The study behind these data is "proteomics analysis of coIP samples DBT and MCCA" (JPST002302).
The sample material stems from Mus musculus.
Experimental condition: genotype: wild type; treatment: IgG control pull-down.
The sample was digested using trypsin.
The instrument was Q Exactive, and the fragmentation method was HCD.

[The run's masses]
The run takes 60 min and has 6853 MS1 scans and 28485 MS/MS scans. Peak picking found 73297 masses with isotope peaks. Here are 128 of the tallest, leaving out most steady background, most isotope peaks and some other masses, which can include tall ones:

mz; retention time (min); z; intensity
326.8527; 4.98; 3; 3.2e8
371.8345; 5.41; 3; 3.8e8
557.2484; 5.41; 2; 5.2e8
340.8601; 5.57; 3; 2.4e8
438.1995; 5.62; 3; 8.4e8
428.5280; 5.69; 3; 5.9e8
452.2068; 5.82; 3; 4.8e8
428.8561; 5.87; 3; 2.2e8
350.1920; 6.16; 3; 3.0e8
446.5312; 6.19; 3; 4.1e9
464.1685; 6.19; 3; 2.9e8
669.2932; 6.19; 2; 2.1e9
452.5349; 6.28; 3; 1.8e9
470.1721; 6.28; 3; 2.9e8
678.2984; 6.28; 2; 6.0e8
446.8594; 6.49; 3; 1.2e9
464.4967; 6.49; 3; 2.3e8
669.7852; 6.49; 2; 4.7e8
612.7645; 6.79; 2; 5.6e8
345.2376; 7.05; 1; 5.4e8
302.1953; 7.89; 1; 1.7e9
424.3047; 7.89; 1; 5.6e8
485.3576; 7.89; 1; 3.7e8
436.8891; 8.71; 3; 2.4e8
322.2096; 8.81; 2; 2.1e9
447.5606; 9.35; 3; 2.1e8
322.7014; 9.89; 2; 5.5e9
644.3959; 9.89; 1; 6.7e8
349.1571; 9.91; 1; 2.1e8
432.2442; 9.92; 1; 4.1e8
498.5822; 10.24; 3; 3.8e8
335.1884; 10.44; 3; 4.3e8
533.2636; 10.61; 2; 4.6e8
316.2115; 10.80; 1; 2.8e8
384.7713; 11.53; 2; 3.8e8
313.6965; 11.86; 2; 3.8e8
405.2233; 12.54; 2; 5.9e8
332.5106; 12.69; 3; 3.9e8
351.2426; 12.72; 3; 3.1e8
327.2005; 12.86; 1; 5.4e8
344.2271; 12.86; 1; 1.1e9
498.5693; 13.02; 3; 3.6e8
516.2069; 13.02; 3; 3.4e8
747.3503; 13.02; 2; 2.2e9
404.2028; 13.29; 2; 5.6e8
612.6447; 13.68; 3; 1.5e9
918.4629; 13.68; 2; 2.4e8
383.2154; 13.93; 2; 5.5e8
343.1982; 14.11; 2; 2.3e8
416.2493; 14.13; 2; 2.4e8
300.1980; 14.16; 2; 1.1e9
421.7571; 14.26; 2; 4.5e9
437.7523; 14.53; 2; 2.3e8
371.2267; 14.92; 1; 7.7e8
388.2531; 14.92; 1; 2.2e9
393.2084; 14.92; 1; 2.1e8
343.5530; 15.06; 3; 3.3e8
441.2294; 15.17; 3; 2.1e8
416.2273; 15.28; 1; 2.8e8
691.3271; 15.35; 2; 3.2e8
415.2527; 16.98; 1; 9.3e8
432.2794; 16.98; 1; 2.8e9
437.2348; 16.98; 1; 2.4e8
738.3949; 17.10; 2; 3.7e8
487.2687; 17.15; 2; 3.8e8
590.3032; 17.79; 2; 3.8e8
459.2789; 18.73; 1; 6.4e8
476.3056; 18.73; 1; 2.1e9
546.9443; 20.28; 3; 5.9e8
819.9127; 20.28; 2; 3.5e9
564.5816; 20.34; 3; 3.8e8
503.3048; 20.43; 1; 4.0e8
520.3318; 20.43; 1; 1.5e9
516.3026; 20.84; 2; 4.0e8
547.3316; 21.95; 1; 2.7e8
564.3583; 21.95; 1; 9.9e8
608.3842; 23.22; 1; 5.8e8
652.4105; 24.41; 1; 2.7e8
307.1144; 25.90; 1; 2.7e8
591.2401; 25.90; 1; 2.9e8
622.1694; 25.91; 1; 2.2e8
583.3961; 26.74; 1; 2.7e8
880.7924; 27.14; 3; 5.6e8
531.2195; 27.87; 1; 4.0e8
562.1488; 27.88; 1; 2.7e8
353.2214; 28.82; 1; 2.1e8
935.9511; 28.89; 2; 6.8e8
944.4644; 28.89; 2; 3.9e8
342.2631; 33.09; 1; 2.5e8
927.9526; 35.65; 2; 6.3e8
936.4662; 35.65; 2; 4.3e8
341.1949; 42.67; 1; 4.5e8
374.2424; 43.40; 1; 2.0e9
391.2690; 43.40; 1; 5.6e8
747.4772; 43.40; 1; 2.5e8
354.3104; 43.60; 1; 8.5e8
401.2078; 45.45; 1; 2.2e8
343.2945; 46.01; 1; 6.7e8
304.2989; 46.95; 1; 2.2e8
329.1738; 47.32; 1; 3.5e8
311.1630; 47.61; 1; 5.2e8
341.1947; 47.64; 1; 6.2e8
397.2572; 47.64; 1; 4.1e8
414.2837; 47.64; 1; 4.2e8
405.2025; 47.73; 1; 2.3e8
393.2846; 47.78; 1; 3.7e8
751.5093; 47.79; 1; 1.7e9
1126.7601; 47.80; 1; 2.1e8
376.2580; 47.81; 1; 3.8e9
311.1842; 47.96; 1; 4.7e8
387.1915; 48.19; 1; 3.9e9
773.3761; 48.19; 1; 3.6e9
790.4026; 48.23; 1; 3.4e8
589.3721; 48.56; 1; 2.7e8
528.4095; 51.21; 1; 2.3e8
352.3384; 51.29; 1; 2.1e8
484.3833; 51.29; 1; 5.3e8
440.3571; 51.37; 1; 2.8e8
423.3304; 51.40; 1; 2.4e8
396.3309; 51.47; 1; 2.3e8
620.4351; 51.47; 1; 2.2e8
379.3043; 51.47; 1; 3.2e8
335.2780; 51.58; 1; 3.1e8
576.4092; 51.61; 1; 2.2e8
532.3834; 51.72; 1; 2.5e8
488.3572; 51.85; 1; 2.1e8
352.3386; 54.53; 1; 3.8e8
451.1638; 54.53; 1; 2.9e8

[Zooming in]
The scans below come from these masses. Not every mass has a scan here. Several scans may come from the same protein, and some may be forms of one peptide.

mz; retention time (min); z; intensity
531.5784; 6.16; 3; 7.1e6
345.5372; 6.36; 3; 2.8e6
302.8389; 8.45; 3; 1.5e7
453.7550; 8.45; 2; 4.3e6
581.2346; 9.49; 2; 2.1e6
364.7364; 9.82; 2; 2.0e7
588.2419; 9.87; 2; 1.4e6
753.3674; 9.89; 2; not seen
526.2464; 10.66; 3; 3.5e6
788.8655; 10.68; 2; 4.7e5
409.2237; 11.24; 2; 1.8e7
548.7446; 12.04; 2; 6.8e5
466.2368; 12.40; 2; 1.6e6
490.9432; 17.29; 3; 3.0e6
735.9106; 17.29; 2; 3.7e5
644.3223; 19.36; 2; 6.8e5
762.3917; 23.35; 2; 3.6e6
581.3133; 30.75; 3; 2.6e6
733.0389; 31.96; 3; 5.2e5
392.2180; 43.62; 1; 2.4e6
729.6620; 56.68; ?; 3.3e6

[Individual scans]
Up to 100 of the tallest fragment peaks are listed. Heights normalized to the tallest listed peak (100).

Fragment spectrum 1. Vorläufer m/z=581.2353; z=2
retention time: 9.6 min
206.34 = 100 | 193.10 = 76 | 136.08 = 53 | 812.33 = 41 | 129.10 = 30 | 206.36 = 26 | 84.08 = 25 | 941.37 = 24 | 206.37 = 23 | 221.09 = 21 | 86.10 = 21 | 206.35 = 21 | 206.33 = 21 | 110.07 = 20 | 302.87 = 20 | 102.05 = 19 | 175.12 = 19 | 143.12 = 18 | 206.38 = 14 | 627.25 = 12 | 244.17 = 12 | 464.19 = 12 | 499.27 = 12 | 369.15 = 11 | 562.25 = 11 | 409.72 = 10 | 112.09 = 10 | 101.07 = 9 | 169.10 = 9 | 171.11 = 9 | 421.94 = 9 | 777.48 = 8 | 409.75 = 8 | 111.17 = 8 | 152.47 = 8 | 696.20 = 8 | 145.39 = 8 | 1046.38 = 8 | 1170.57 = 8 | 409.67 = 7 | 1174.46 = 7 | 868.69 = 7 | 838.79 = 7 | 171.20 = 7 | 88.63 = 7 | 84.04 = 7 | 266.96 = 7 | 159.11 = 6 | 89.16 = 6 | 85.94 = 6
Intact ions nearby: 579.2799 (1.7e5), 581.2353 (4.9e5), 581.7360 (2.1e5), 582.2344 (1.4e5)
Marked peaks: 175.12: y1+; 464.19: y3+; 627.25: y4+; 812.33: y6+; 941.37: y7+; 221.09: b2+; 369.15: y5-H2O++; 193.10: a2+; 84.04: imm E-H2O; 101.07: imm Q; 102.05: imm E; 112.09: imm R-NH3; 136.08: imm Y
Possible sequences:
  GYEGQYC(+57.02)ER (0.98)
Protein: Laminin subunit alpha-2 (Lama2, Q60675) (or a close relative)

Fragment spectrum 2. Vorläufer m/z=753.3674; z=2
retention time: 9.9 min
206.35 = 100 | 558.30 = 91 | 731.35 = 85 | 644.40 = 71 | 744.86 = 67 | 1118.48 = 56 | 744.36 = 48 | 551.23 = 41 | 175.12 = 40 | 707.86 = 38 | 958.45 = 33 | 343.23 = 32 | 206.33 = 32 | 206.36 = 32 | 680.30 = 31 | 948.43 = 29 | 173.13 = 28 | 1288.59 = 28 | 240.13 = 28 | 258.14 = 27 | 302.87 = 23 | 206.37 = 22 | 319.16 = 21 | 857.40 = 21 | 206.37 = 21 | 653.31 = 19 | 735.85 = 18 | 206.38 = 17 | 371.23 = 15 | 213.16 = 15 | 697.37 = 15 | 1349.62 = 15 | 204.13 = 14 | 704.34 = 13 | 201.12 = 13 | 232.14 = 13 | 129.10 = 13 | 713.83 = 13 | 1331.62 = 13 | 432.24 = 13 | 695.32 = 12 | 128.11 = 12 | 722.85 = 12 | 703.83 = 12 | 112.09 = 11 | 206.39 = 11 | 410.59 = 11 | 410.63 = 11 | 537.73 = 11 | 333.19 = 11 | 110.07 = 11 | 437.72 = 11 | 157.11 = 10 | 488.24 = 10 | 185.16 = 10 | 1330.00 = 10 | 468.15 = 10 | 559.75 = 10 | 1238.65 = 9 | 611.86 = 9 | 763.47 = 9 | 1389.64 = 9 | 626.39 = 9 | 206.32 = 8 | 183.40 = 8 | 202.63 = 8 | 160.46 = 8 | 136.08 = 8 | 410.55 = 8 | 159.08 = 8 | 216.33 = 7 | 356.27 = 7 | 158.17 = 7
Marked peaks: 175.12: y1+; 232.14: y2+; 333.19: y3+; 558.30: y6+; 437.72: y8++; 488.24: y9++; 653.31: y12++; 703.83: y13++; 201.12: b2+; 258.14: b3+; 371.23: b4+; 948.43: b8+; 1331.62: b13+; 157.11: y1-H2O+; 697.37: y7-NH3+; 857.40: y8-NH3+; 958.45: y9-NH3+; 1118.48: y10-NH3+; 559.75: y10-NH3++; 1288.59: y12-NH3+; 1389.64: y13-NH3+; 695.32: y13-NH3++; 240.13: b3-H2O+; 173.13: a2+; 343.23: a4+; 744.36: parent-H2O++; 744.86: parent-NH3++; 159.08: internal-TG; 112.09: imm R-NH3; 704.34: y13++ isotope
Possible sequences:
  VTGLC(+57.02)TC(+57.02)RPGATGR (0.99)
Protein: Laminin subunit alpha-2 (Lama2, Q60675)

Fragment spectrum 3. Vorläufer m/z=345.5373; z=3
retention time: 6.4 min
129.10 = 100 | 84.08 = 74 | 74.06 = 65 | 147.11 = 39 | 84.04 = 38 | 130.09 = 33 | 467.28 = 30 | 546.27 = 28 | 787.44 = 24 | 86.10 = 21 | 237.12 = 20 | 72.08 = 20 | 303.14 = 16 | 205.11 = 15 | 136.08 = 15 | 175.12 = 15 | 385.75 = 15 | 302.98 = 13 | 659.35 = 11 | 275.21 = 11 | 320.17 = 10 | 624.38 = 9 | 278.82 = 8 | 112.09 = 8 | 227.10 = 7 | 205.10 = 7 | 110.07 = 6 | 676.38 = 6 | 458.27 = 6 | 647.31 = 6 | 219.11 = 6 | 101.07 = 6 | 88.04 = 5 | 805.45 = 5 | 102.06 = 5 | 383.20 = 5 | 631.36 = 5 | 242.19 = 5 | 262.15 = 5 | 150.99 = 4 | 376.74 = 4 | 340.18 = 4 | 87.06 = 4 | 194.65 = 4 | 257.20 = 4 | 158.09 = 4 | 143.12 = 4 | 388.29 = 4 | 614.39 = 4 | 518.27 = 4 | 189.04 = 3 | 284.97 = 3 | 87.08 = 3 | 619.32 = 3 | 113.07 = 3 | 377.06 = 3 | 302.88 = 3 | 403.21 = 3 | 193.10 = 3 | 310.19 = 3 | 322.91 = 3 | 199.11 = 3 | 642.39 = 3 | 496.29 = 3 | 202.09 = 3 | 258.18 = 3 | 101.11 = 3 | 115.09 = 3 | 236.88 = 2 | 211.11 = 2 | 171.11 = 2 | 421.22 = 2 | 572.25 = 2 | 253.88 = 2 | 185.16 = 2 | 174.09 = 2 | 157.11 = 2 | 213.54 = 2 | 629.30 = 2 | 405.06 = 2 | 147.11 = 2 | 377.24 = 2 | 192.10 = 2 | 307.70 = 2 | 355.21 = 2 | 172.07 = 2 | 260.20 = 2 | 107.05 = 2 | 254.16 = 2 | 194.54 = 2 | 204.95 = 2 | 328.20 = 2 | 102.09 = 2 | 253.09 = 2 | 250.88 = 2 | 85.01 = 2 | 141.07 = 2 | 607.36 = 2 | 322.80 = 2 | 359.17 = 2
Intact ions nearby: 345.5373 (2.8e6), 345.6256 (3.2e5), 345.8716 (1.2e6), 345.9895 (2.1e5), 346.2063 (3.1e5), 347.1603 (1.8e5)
Marked peaks: 147.11: y1+; 74.06: y1++; 275.21: y2+; 388.29: y3+; 194.65: y3++; 614.39: y5+; 307.70: y5++; 385.75: y6++; 467.28: y7++; 421.22: b3+; 211.11: b3++; 518.27: b4+; 647.31: b5+; 129.10: y1-H2O+; 130.09: y1-NH3+; 257.20: y2-H2O+; 258.18: y2-NH3+; 376.74: y6-H2O++; 377.24: y6-NH3++; 458.27: y7-H2O++; 403.21: b3-H2O+; 629.30: b5-H2O+; 237.12: a2+; 619.32: a5+; 340.18: internal-PEI; 383.20: internal-RPE; 496.29: internal-RPEI; 546.27: internal-YRPE; 84.04: imm E-H2O; 84.08: imm K-NH3; 86.10: imm L/I; 101.11: imm K; 102.06: imm E; 112.09: imm R-NH3; 136.08: imm Y
Possible sequences:
  TYRPEIKK (0.99)
Protein: Laminin subunit alpha-2 (Lama2, Q60675)

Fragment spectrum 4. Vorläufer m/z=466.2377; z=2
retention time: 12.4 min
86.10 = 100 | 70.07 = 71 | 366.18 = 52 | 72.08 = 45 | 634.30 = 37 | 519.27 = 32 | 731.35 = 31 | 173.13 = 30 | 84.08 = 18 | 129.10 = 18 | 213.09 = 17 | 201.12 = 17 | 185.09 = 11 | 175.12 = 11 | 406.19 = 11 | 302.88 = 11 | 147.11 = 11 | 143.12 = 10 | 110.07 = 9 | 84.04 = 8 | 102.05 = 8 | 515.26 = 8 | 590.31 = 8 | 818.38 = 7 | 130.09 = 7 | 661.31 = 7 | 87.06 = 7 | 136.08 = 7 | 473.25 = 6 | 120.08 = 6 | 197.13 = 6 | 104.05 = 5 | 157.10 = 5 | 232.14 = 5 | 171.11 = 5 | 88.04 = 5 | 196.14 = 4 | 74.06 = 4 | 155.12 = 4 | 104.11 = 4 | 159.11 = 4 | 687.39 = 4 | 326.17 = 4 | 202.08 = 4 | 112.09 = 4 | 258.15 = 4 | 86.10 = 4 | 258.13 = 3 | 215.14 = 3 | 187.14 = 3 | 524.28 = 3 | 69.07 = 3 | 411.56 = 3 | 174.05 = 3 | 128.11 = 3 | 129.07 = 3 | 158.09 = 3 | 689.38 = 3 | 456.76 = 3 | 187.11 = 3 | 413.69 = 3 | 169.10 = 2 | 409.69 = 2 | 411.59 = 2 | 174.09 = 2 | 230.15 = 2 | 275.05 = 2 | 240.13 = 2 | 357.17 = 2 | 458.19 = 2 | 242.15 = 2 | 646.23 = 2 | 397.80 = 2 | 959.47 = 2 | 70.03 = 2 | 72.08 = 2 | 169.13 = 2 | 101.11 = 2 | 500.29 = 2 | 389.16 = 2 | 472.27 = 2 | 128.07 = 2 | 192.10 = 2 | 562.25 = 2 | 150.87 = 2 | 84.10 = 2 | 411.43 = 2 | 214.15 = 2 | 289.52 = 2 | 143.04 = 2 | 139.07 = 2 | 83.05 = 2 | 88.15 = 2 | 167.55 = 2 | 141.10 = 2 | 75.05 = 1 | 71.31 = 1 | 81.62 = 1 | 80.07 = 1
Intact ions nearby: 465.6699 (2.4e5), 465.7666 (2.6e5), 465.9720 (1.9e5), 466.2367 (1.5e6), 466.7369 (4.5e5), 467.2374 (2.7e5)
Marked peaks: 175.12: y1+; 232.14: y2+; 406.19: y3+; 519.27: y4+; 634.30: y5+; 731.35: y6+; 366.18: y6++; 818.38: y7+; 409.69: y7++; 201.12: b2+; 158.09: y1-NH3+; 389.16: y3-NH3+; 357.17: y6-H2O++; 173.13: a2+; 157.10: internal-SP-CO; 185.09: internal-SP; 213.09: internal-PD; 326.17: internal-PDL; 70.07: imm P; 86.10: imm L/I; 88.04: imm D; 112.09: imm R-NH3
Possible sequences:
  ISPDLC(+71.04)GR (0.90)
Protein: Fibrillin-1 (Fbn1, Q61554)

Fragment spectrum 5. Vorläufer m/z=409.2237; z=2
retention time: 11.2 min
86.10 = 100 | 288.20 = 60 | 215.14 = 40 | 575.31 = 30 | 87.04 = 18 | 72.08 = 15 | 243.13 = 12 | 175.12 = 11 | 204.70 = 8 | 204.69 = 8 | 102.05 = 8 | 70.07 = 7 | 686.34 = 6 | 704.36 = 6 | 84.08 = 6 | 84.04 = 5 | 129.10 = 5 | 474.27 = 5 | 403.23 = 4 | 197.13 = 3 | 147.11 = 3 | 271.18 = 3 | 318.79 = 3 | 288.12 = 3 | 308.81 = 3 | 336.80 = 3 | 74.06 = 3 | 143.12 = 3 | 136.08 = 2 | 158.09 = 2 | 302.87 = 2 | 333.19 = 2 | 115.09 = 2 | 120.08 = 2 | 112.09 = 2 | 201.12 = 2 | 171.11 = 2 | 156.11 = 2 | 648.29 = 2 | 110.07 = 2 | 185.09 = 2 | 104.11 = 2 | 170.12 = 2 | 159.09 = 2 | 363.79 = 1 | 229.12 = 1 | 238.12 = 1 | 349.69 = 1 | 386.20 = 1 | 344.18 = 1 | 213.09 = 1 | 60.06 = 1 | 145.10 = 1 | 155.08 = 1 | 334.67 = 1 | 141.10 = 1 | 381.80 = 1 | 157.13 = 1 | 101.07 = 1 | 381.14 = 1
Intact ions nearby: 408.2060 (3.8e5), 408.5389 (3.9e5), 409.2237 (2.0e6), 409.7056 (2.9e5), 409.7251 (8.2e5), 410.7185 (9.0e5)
Marked peaks: 175.12: y1+; 288.20: y2+; 403.23: y3+; 474.27: y4+; 575.31: y5+; 704.36: y6+; 243.13: b2+; 344.18: b3+; 158.09: y1-NH3+; 271.18: y2-NH3+; 386.20: y3-NH3+; 686.34: y6-H2O+; 215.14: a2+; 201.12: internal-DL-CO; 229.12: internal-DL; 288.12: internal-TAD; 74.06: imm T; 84.04: imm E-H2O; 86.10: imm L/I; 102.05: imm E; 112.09: imm R-NH3
Possible sequences:
  LETADLR (0.99)
Protein: Laminin subunit alpha-2 (Lama2, Q60675)

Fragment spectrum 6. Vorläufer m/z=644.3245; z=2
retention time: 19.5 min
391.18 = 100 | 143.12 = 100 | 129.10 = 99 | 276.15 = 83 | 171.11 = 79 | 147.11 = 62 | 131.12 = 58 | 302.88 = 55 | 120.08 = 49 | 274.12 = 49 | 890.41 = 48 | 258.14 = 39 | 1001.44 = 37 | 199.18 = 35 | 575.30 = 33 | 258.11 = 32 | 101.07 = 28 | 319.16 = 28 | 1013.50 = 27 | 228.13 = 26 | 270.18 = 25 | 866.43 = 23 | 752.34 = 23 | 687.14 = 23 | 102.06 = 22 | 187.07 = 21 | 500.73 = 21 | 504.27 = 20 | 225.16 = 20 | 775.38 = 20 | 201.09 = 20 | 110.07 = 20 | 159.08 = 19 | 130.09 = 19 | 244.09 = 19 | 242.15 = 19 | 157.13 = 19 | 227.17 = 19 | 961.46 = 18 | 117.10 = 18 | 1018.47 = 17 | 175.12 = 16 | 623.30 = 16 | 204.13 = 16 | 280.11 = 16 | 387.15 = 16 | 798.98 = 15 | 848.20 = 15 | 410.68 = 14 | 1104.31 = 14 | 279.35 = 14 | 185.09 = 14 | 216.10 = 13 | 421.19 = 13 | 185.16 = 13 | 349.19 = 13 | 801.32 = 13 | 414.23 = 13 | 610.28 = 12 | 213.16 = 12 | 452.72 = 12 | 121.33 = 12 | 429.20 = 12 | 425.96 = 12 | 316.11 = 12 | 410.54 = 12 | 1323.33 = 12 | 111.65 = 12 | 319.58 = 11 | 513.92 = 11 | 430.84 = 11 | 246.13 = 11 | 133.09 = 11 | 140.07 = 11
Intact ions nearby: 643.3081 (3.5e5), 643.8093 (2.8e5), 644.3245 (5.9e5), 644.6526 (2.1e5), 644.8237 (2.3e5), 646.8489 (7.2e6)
Marked peaks: 147.11: y1+; 276.15: y2+; 391.18: y3+; 504.27: y4+; 575.30: y5+; 775.38: y7+; 890.41: y8+; 1018.47: y9+; 171.11: b2+; 270.18: b3+; 129.10: y1-H2O+; 130.09: y1-NH3+; 258.14: y2-H2O+; 1001.44: y9-NH3+; 500.73: y9-H2O++; 143.12: a2+; 316.11: internal-DAE; 387.15: internal-DAEA; 429.20: internal-EAIN(+0.98); 101.07: imm Q; 102.06: imm E
Possible sequences:
  GLVQDAEAIN(+0.98)EK (0.99)
Protein: Laminin subunit alpha-2 (Lama2, Q60675)

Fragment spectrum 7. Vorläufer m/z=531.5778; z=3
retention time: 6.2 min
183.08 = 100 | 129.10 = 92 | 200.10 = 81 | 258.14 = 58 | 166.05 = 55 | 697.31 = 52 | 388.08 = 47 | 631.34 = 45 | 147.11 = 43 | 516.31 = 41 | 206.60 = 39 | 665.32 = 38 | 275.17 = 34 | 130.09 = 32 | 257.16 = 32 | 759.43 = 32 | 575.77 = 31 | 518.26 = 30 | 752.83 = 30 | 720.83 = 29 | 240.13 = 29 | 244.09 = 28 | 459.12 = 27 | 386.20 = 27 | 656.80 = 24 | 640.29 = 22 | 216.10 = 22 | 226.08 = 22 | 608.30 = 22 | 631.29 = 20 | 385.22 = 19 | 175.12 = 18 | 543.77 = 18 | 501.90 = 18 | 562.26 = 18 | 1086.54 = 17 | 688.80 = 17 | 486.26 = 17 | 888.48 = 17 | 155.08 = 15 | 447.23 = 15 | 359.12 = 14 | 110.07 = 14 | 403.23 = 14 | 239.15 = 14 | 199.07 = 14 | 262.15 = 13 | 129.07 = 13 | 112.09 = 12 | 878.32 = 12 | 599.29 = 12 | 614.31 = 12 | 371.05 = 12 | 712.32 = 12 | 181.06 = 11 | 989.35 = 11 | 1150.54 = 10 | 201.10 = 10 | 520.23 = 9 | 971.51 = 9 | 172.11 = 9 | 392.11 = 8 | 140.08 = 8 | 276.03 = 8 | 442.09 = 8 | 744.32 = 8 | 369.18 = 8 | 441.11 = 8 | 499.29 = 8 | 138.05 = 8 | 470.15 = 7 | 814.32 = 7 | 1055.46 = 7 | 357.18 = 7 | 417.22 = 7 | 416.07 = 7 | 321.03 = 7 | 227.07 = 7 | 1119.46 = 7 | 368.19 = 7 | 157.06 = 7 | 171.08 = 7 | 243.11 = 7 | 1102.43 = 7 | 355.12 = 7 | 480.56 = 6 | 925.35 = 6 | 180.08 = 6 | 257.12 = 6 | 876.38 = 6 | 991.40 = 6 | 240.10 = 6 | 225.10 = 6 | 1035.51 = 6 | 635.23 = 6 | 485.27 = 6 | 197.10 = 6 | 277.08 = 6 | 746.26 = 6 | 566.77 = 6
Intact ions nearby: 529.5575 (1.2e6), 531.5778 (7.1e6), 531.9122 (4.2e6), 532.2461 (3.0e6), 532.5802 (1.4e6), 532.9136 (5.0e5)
Marked peaks: 147.11: y1+; 275.17: y2+; 403.23: y3+; 516.31: y4+; 631.34: y5+; 759.43: y6+; 888.48: y7+; 1035.51: y8+; 518.26: y8++; 1150.54: y9+; 575.77: y9++; 640.29: y10++; 697.31: y11++; 200.10: b2+; 129.10: y1-H2O+; 130.09: y1-NH3+; 257.16: y2-H2O+; 258.14: y2-NH3+; 385.22: y3-H2O+; 386.20: y3-NH3+; 499.29: y4-NH3+; 614.31: y5-NH3+; 971.51: y8-CH4SO+; 486.26: y8-CH4SO++; 1086.54: y9-CH4SO+; 543.77: y9-CH4SO++; 566.77: y9-H2O++; 608.30: y10-CH4SO++; 631.29: y10-H2O++; 665.32: y11-CH4SO++; 688.80: y11-NH3++; 752.83: y12-NH3++; 183.08: b2-NH3+; 172.11: a2+; 216.10: internal-NE-CO; 226.08: internal-NE-H2O; 243.11: internal-QN; 244.09: internal-NE; 257.12: internal-QQ; 277.08: internal-M(+15.99)E; 357.18: internal-DLQ; 359.12: internal-NED; 392.11: internal-EDM(+15.99); 485.27: internal-KDLQ
Possible sequences:
  AQNEDM(+15.99)EKDLQQK (0.99)
Protein: Laminin subunit alpha-2 (Lama2, Q60675)

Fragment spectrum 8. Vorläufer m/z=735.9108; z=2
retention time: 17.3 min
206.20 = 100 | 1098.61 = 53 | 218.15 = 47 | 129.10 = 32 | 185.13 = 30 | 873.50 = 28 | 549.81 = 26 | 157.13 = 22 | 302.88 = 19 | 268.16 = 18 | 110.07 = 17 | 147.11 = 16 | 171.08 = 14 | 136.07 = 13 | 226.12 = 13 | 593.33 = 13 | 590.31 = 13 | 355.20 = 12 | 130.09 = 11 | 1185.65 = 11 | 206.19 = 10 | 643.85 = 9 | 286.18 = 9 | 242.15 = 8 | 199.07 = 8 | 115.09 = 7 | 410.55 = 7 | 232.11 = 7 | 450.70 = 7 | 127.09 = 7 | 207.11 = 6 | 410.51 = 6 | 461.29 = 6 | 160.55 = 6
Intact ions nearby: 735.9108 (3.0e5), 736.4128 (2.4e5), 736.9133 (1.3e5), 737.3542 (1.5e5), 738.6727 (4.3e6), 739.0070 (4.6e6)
Marked peaks: 147.11: y1+; 218.15: y2+; 590.31: y5+; 873.50: y8+; 1098.61: y10+; 549.81: y10++; 1185.65: y11+; 593.33: y11++; 643.85: y12++; 185.13: b2+; 286.18: b3+; 129.10: y1-H2O+; 130.09: y1-NH3+; 268.16: b3-H2O+; 355.20: b4-H2O+; 157.13: a2+; 226.12: internal-PQ
Possible sequences:
  LATSPQGLLKEDAK (0.99)
Protein: Laminin subunit alpha-2 (Lama2, Q60675)

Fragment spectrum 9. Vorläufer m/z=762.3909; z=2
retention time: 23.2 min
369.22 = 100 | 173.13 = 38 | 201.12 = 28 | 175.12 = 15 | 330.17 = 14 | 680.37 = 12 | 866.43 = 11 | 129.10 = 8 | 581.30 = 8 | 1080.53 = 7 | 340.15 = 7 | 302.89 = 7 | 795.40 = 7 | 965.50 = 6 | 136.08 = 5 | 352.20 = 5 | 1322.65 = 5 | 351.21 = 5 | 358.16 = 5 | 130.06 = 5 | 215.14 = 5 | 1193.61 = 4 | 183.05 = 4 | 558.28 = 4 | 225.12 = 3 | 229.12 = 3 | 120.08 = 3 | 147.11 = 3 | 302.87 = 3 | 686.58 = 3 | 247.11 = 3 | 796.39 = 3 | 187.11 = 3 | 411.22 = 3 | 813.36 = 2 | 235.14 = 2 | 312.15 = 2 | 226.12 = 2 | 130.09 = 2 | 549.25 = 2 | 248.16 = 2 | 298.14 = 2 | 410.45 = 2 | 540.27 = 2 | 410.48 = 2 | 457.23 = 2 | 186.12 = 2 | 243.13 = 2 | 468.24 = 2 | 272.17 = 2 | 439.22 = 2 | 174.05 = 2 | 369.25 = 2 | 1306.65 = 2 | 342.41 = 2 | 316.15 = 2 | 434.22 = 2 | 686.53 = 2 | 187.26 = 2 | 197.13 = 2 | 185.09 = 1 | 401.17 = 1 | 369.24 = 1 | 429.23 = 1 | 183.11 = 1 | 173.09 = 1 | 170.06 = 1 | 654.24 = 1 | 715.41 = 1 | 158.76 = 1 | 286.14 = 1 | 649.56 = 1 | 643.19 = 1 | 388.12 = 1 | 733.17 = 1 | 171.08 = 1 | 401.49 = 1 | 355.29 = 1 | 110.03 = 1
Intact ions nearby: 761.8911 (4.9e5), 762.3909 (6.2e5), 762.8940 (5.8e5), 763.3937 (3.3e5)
Marked peaks: no assignments
Possible sequences: no peptide assigned

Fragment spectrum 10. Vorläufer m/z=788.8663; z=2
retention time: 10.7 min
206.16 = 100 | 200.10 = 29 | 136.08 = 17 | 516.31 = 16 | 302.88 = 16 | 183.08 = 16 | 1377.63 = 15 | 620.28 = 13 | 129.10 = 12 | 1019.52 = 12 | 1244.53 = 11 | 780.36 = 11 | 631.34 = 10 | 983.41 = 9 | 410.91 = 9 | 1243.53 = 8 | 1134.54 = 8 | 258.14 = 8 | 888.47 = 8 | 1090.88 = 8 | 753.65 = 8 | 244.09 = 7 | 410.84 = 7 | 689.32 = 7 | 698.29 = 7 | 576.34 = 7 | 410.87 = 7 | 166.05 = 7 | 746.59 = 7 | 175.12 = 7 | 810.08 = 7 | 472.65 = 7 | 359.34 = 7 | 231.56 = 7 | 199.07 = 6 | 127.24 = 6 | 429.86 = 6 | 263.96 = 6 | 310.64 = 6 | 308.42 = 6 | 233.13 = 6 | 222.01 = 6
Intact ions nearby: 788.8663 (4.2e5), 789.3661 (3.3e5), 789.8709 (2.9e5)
Against scan 7, this peptide measures about 15.99 Da lighter. Recurring here: that scan's b2+, y4+, y5+ and y7+. Shifted by that mass, divided by the ion's charge: that scan's y8+ to 1019.52, y9+ to 1134.54, y11++ to 689.32.
Marked peaks: 516.31: y4+; 631.34: y5+; 888.47: y7+; 1019.52: y8+; 1134.54: y9+; 1377.63: y11+; 689.32: y11++; 200.10: b2+; 129.10: y1-H2O+; 258.14: y2-NH3+; 183.08: b2-NH3+; 780.36: parent-NH3++
Possible sequences:
  AQNEDMEKDLQQK (0.99)
Protein: Laminin subunit alpha-2 (Lama2, Q60675)

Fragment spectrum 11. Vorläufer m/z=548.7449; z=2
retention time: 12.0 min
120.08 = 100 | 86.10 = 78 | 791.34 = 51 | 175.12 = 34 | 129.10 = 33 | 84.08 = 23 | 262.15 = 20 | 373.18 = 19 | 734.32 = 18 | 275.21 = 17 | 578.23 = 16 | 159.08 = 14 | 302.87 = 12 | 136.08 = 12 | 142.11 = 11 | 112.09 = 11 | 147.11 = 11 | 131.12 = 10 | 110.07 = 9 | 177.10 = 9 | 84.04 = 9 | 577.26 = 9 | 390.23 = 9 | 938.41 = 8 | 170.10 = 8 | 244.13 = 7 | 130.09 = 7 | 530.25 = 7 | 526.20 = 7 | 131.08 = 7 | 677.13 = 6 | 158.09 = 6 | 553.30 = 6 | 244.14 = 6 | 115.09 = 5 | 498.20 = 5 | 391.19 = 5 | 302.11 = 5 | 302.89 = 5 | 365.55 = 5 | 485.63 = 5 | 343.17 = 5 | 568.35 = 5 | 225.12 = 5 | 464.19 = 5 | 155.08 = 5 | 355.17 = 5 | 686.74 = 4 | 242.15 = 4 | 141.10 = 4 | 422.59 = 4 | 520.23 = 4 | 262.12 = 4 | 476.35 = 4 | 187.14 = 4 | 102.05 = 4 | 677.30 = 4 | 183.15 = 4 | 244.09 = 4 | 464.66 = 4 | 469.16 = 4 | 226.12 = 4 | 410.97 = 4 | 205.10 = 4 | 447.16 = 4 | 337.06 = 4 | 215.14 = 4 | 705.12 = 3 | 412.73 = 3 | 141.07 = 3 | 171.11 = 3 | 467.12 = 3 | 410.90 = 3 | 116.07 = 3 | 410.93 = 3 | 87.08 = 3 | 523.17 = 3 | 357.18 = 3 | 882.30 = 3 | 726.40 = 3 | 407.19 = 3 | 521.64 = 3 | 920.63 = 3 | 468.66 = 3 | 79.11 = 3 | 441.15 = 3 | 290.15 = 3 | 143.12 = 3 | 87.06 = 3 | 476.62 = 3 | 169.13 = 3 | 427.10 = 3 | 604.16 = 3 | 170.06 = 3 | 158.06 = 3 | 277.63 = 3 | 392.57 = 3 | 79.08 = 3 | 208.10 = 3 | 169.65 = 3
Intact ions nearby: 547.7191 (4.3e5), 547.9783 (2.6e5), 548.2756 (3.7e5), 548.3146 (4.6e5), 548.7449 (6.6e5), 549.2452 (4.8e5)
Marked peaks: 175.12: y1+; 290.15: y2+; 464.19: y3+; 578.23: y4+; 677.30: y5+; 734.32: y6+; 791.34: y7+; 938.41: y8+; 159.08: b2+; 158.09: y1-NH3+; 447.16: y3-NH3+; 141.07: b2-H2O+; 131.08: a2+; 262.12: internal-GFG; 87.06: imm N; 112.09: imm R-NH3; 120.08: imm F
Possible sequences:
  TGFGGVNC(+71.04)DR (0.90)
Protein: Laminin subunit alpha-2 (Lama2, Q60675)

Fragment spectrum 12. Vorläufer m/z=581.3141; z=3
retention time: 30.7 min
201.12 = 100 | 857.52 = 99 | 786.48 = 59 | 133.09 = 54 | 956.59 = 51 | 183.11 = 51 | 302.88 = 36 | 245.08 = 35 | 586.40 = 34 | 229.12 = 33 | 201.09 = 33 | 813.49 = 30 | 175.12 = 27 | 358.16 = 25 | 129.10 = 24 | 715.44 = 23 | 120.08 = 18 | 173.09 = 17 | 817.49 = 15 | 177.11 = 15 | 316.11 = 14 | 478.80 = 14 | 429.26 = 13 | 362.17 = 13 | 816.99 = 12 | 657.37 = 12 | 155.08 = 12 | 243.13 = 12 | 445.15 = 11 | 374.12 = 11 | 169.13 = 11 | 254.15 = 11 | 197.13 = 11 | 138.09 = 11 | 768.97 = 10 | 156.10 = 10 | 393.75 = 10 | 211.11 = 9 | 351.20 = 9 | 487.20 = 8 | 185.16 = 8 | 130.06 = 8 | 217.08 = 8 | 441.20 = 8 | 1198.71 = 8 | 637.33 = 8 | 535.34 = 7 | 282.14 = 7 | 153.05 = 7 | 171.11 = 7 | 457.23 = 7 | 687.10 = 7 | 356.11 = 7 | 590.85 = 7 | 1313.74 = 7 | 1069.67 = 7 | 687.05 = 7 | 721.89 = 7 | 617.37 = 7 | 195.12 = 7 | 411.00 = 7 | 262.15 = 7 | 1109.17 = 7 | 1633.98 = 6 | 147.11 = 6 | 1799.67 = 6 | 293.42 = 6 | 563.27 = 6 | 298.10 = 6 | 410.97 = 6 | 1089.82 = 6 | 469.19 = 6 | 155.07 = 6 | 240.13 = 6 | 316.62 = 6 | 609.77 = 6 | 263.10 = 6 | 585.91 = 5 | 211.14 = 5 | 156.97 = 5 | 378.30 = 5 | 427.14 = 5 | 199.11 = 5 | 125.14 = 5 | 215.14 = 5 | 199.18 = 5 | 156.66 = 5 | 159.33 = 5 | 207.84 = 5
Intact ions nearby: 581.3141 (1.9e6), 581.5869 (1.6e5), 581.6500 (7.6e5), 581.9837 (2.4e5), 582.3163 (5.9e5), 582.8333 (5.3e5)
Marked peaks: 175.12: y1+; 586.40: y5+; 715.44: y6+; 786.48: y7+; 393.75: y7++; 857.52: y8+; 429.26: y8++; 956.59: y9+; 478.80: y9++; 1069.67: y10+; 535.34: y10++; 1198.71: y11+; 1313.74: y12+; 657.37: y12++; 721.89: y13++; 229.12: b2+; 590.85: y11-H2O++; 211.11: b2-H2O+; 282.14: b3-H2O+; 201.12: a2+; 171.11: internal-VA; 173.09: internal-AE-CO; 201.09: internal-AE; 215.14: internal-EL-CO; 217.08: internal-ED-CO; 243.13: internal-EL; 245.08: internal-ED; 298.10: internal-AED-H2O; 316.11: internal-AED; 356.11: internal-EDE-H2O; 358.16: internal-DEL; 374.12: internal-EDE; 445.15: internal-AEDE; 457.23: internal-DELV; 487.20: internal-EDEL
Possible sequences:
  EVAEDELVAAEGLLKR (0.99)
Protein: Laminin subunit alpha-2 (Lama2, Q60675)

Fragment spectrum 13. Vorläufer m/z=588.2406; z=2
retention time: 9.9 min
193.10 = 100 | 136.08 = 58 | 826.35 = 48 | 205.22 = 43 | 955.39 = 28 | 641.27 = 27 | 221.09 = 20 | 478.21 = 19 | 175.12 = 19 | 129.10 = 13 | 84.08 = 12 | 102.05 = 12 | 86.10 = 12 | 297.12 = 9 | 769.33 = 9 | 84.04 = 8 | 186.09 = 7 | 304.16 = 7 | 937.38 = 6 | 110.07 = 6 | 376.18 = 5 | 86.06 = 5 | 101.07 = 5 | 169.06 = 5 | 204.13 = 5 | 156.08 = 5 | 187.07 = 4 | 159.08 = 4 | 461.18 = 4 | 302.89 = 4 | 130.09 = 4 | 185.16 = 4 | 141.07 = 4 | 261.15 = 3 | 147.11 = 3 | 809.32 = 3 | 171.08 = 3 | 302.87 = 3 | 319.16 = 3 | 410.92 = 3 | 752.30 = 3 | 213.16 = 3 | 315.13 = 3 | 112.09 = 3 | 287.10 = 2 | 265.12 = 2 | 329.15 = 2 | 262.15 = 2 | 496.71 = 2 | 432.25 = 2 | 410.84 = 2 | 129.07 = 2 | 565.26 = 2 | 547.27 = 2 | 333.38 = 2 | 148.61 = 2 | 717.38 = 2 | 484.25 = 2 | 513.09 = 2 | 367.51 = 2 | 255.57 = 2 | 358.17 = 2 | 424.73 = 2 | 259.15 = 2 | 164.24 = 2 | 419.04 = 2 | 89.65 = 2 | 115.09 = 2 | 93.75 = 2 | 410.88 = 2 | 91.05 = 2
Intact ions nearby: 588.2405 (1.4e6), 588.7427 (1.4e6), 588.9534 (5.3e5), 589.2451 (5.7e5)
Compared with scan 1, the neutral mass is about 14.01 Da heavier. Shared peaks include that scan's b2+ and y1+. Moved by the same mass: scan 1's y3+ to 478.21, y4+ to 641.27, y6+ to 826.35, y7+ to 955.39.
Marked peaks: 175.12: y1+; 304.16: y2+; 478.21: y3+; 641.27: y4+; 769.33: y5+; 826.35: y6+; 955.39: y7+; 221.09: b2+; 461.18: y3-NH3+; 752.30: y5-NH3+; 809.32: y6-NH3+; 937.38: y7-H2O+; 193.10: a2+; 159.08: internal-EG-CO; 169.06: internal-EG-H2O; 186.09: internal-GQ; 187.07: internal-EG; 297.12: internal-EGQ-H2O; 315.13: internal-EGQ; 84.04: imm E-H2O; 101.07: imm Q; 102.05: imm E; 112.09: imm R-NH3; 136.08: imm Y
Possible sequences:
  GYEGQYC(+71.04)ER (0.75)
Protein: Laminin subunit alpha-2 (Lama2, Q60675) (or a close relative), if the peptide is right

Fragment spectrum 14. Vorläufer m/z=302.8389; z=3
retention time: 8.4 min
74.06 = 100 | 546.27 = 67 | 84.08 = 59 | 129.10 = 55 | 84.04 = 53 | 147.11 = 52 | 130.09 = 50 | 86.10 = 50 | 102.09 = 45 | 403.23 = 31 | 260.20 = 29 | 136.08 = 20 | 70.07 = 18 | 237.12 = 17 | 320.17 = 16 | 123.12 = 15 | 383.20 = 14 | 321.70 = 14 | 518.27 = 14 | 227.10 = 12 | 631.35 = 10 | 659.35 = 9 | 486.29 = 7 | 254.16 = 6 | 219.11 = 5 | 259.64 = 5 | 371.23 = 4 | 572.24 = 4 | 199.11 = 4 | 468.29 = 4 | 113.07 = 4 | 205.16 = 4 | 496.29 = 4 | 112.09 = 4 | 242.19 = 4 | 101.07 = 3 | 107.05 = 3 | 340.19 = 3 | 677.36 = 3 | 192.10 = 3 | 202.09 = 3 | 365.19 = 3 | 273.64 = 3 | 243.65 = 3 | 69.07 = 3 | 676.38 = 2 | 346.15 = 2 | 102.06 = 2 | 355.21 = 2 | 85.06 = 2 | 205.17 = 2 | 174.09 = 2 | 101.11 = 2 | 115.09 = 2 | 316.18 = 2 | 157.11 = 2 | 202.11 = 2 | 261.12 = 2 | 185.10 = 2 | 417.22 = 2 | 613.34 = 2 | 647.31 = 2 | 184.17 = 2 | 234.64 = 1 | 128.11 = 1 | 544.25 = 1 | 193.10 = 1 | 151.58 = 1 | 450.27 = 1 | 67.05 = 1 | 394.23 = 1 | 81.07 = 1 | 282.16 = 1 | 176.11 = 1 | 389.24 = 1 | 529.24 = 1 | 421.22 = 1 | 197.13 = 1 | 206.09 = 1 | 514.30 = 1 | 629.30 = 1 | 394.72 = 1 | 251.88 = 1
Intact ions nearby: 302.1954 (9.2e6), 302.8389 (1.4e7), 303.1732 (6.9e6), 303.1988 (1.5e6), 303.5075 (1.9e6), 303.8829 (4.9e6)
Against scan 3, the neutral mass is about 128.10 Da lighter. Recurring here: scan 3's b3+, b4+, b5+, y1+ and y1++. Shifted by that mass, divided by the ion's charge: scan 3's y3+ to 260.20 (y2+ here), y5+ to 486.29 (y4+ here), y5++ to 243.65 (y4++ here), y6++ to 321.70 (y5++ here), y7++ to 403.23 (y6++ here).
Marked peaks: 147.11: y1+; 74.06: y1++; 260.20: y2+; 389.24: y3+; 486.29: y4+; 243.65: y4++; 321.70: y5++; 403.23: y6++; 421.22: b3+; 518.27: b4+; 259.64: b4++; 647.31: b5+; 129.10: y1-H2O+; 130.09: y1-NH3+; 242.19: y2-H2O+; 371.23: y3-H2O+; 234.64: y4-H2O++; 394.23: y6-H2O++; 394.72: y6-NH3++; 202.11: b3-H2O++; 629.30: b5-H2O+; 237.12: a2+; 199.11: internal-PE-CO; 227.10: internal-PE; 254.16: internal-RP; 320.17: internal-YR; 340.19: internal-PEI; 365.19: internal-RPE-H2O; 383.20: internal-RPE; 417.22: internal-YRP; 496.29: internal-RPEI; 546.27: internal-YRPE; 70.07: imm P; 84.04: imm E-H2O; 84.08: imm K-NH3; 86.10: imm L/I; 101.11: imm K; 102.06: imm E; 112.09: imm R-NH3; 136.08: imm Y
Possible sequences:
  TYRPEIK (0.99)
Protein: Laminin subunit alpha-2 (Lama2, Q60675)

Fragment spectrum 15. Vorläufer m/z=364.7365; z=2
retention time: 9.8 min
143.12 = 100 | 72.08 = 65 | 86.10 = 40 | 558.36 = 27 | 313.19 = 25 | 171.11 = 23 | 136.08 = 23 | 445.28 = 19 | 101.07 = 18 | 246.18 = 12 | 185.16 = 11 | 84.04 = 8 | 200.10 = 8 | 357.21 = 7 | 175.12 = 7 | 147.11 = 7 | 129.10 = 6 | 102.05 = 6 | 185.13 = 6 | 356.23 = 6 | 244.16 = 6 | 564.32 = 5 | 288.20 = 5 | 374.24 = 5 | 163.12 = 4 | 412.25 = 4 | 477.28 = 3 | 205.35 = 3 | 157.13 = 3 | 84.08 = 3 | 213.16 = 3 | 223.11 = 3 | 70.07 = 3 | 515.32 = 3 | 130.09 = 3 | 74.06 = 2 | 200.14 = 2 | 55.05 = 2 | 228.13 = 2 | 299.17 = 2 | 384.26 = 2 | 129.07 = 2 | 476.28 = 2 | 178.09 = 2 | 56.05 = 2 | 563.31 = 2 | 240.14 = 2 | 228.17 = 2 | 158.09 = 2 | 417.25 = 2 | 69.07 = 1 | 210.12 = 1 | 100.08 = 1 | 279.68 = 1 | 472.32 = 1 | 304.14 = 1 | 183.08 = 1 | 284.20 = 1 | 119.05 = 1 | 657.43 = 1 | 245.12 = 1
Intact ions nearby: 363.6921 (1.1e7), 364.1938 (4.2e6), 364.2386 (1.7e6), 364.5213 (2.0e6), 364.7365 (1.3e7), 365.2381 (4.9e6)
Marked peaks: 147.11: y1+; 246.18: y2+; 374.24: y3+; 445.28: y4+; 558.36: y5+; 279.68: y5++; 657.43: y6+; 171.11: b2+; 284.20: b3+; 129.10: y1-H2O+; 130.09: y1-NH3+; 228.17: y2-H2O+; 356.23: y3-H2O+; 357.21: y3-NH3+; 143.12: a2+; 157.13: internal-LA-CO; 185.13: internal-LA; 185.16: internal-VL-CO; 200.10: internal-AQ; 200.14: internal-QV-CO; 213.16: internal-VL; 228.13: internal-QV; 299.17: internal-AQV; 313.19: internal-LAQ; 412.25: internal-VLAQ; 72.08: imm V; 84.04: imm Q-NH3; 84.08: imm K-NH3; 86.10: imm L/I; 101.07: imm Q
Possible sequences:
  AVLAQVK (0.99)
Protein: Laminin subunit alpha-2 (Lama2, Q60675)

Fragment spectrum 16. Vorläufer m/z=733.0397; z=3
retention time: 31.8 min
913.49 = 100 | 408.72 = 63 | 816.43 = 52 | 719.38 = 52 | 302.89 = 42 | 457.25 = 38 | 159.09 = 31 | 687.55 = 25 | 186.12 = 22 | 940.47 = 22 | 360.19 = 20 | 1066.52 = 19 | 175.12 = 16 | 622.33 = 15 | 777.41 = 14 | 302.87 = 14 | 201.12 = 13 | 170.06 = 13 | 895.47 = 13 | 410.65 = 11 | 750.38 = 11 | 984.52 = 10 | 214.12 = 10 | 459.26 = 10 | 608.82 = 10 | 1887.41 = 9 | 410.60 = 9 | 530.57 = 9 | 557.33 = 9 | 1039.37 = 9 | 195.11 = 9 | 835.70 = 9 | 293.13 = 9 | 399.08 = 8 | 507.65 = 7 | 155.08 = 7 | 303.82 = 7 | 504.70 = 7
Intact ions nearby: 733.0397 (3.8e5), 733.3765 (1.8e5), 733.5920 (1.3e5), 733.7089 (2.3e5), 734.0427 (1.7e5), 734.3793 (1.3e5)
Marked peaks: 175.12: y1+; 459.26: y4+; 622.33: y5+; 719.38: y6+; 360.19: y6++; 816.43: y7+; 408.72: y7++; 913.49: y8+; 457.25: y8++; 984.52: y9+; 557.33: b5+; 777.41: b7+; 940.47: b8+; 195.11: internal-PP; 201.12: internal-SL; 159.09: imm W
Possible sequences:
  KSLLDGYYWSAPPPYLGNR (0.99)
Protein: Laminin subunit alpha-2 (Lama2, Q60675)

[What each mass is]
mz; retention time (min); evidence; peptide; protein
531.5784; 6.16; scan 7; AQNEDM(+15.99)EKDLQQK; Lama2
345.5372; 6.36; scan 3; TYRPEIKK; Lama2
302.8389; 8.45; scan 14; TYRPEIK; Lama2
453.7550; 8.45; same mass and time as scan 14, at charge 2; TYRPEIK; Lama2
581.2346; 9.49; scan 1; GYEGQYC(+57.02)ER; Lama2 (or a close relative)
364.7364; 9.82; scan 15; AVLAQVK; Lama2
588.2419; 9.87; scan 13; GYEGQYC(+71.04)ER (uncertain); Lama2 (or a close relative), if the peptide is right
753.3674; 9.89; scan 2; VTGLC(+57.02)TC(+57.02)RPGATGR; Lama2
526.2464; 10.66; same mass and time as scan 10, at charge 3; AQNEDMEKDLQQK; Lama2
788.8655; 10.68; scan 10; AQNEDMEKDLQQK; Lama2
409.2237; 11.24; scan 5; LETADLR; Lama2
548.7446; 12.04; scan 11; TGFGGVNC(+71.04)DR; Lama2
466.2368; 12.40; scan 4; ISPDLC(+71.04)GR; Fbn1
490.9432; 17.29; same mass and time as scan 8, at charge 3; LATSPQGLLKEDAK; Lama2
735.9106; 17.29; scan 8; LATSPQGLLKEDAK; Lama2
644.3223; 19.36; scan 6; GLVQDAEAIN(+0.98)EK; Lama2
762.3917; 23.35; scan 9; unknown; -
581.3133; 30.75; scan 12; EVAEDELVAAEGLLKR; Lama2
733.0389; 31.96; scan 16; KSLLDGYYWSAPPPYLGNR; Lama2
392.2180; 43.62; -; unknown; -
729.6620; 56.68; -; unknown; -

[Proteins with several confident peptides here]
- Scans 1, 2, 3, 5, 6, 7, 8, 10, 11, 12, 14, 15 and 16: 12 peptides of Laminin subunit alpha-2 (Lama2, Q60675). These scans cover residues 442-451, 572-590, 1496-1504, 1538-1551, 1680-1691, 1734-1749, 1759-1771, 1951-1964, 1998-2004, 2046-2052 and 2153-2160 of its 3118 residues. 1 of the peptides could also come from a close relative. Scan 13 may belong here too.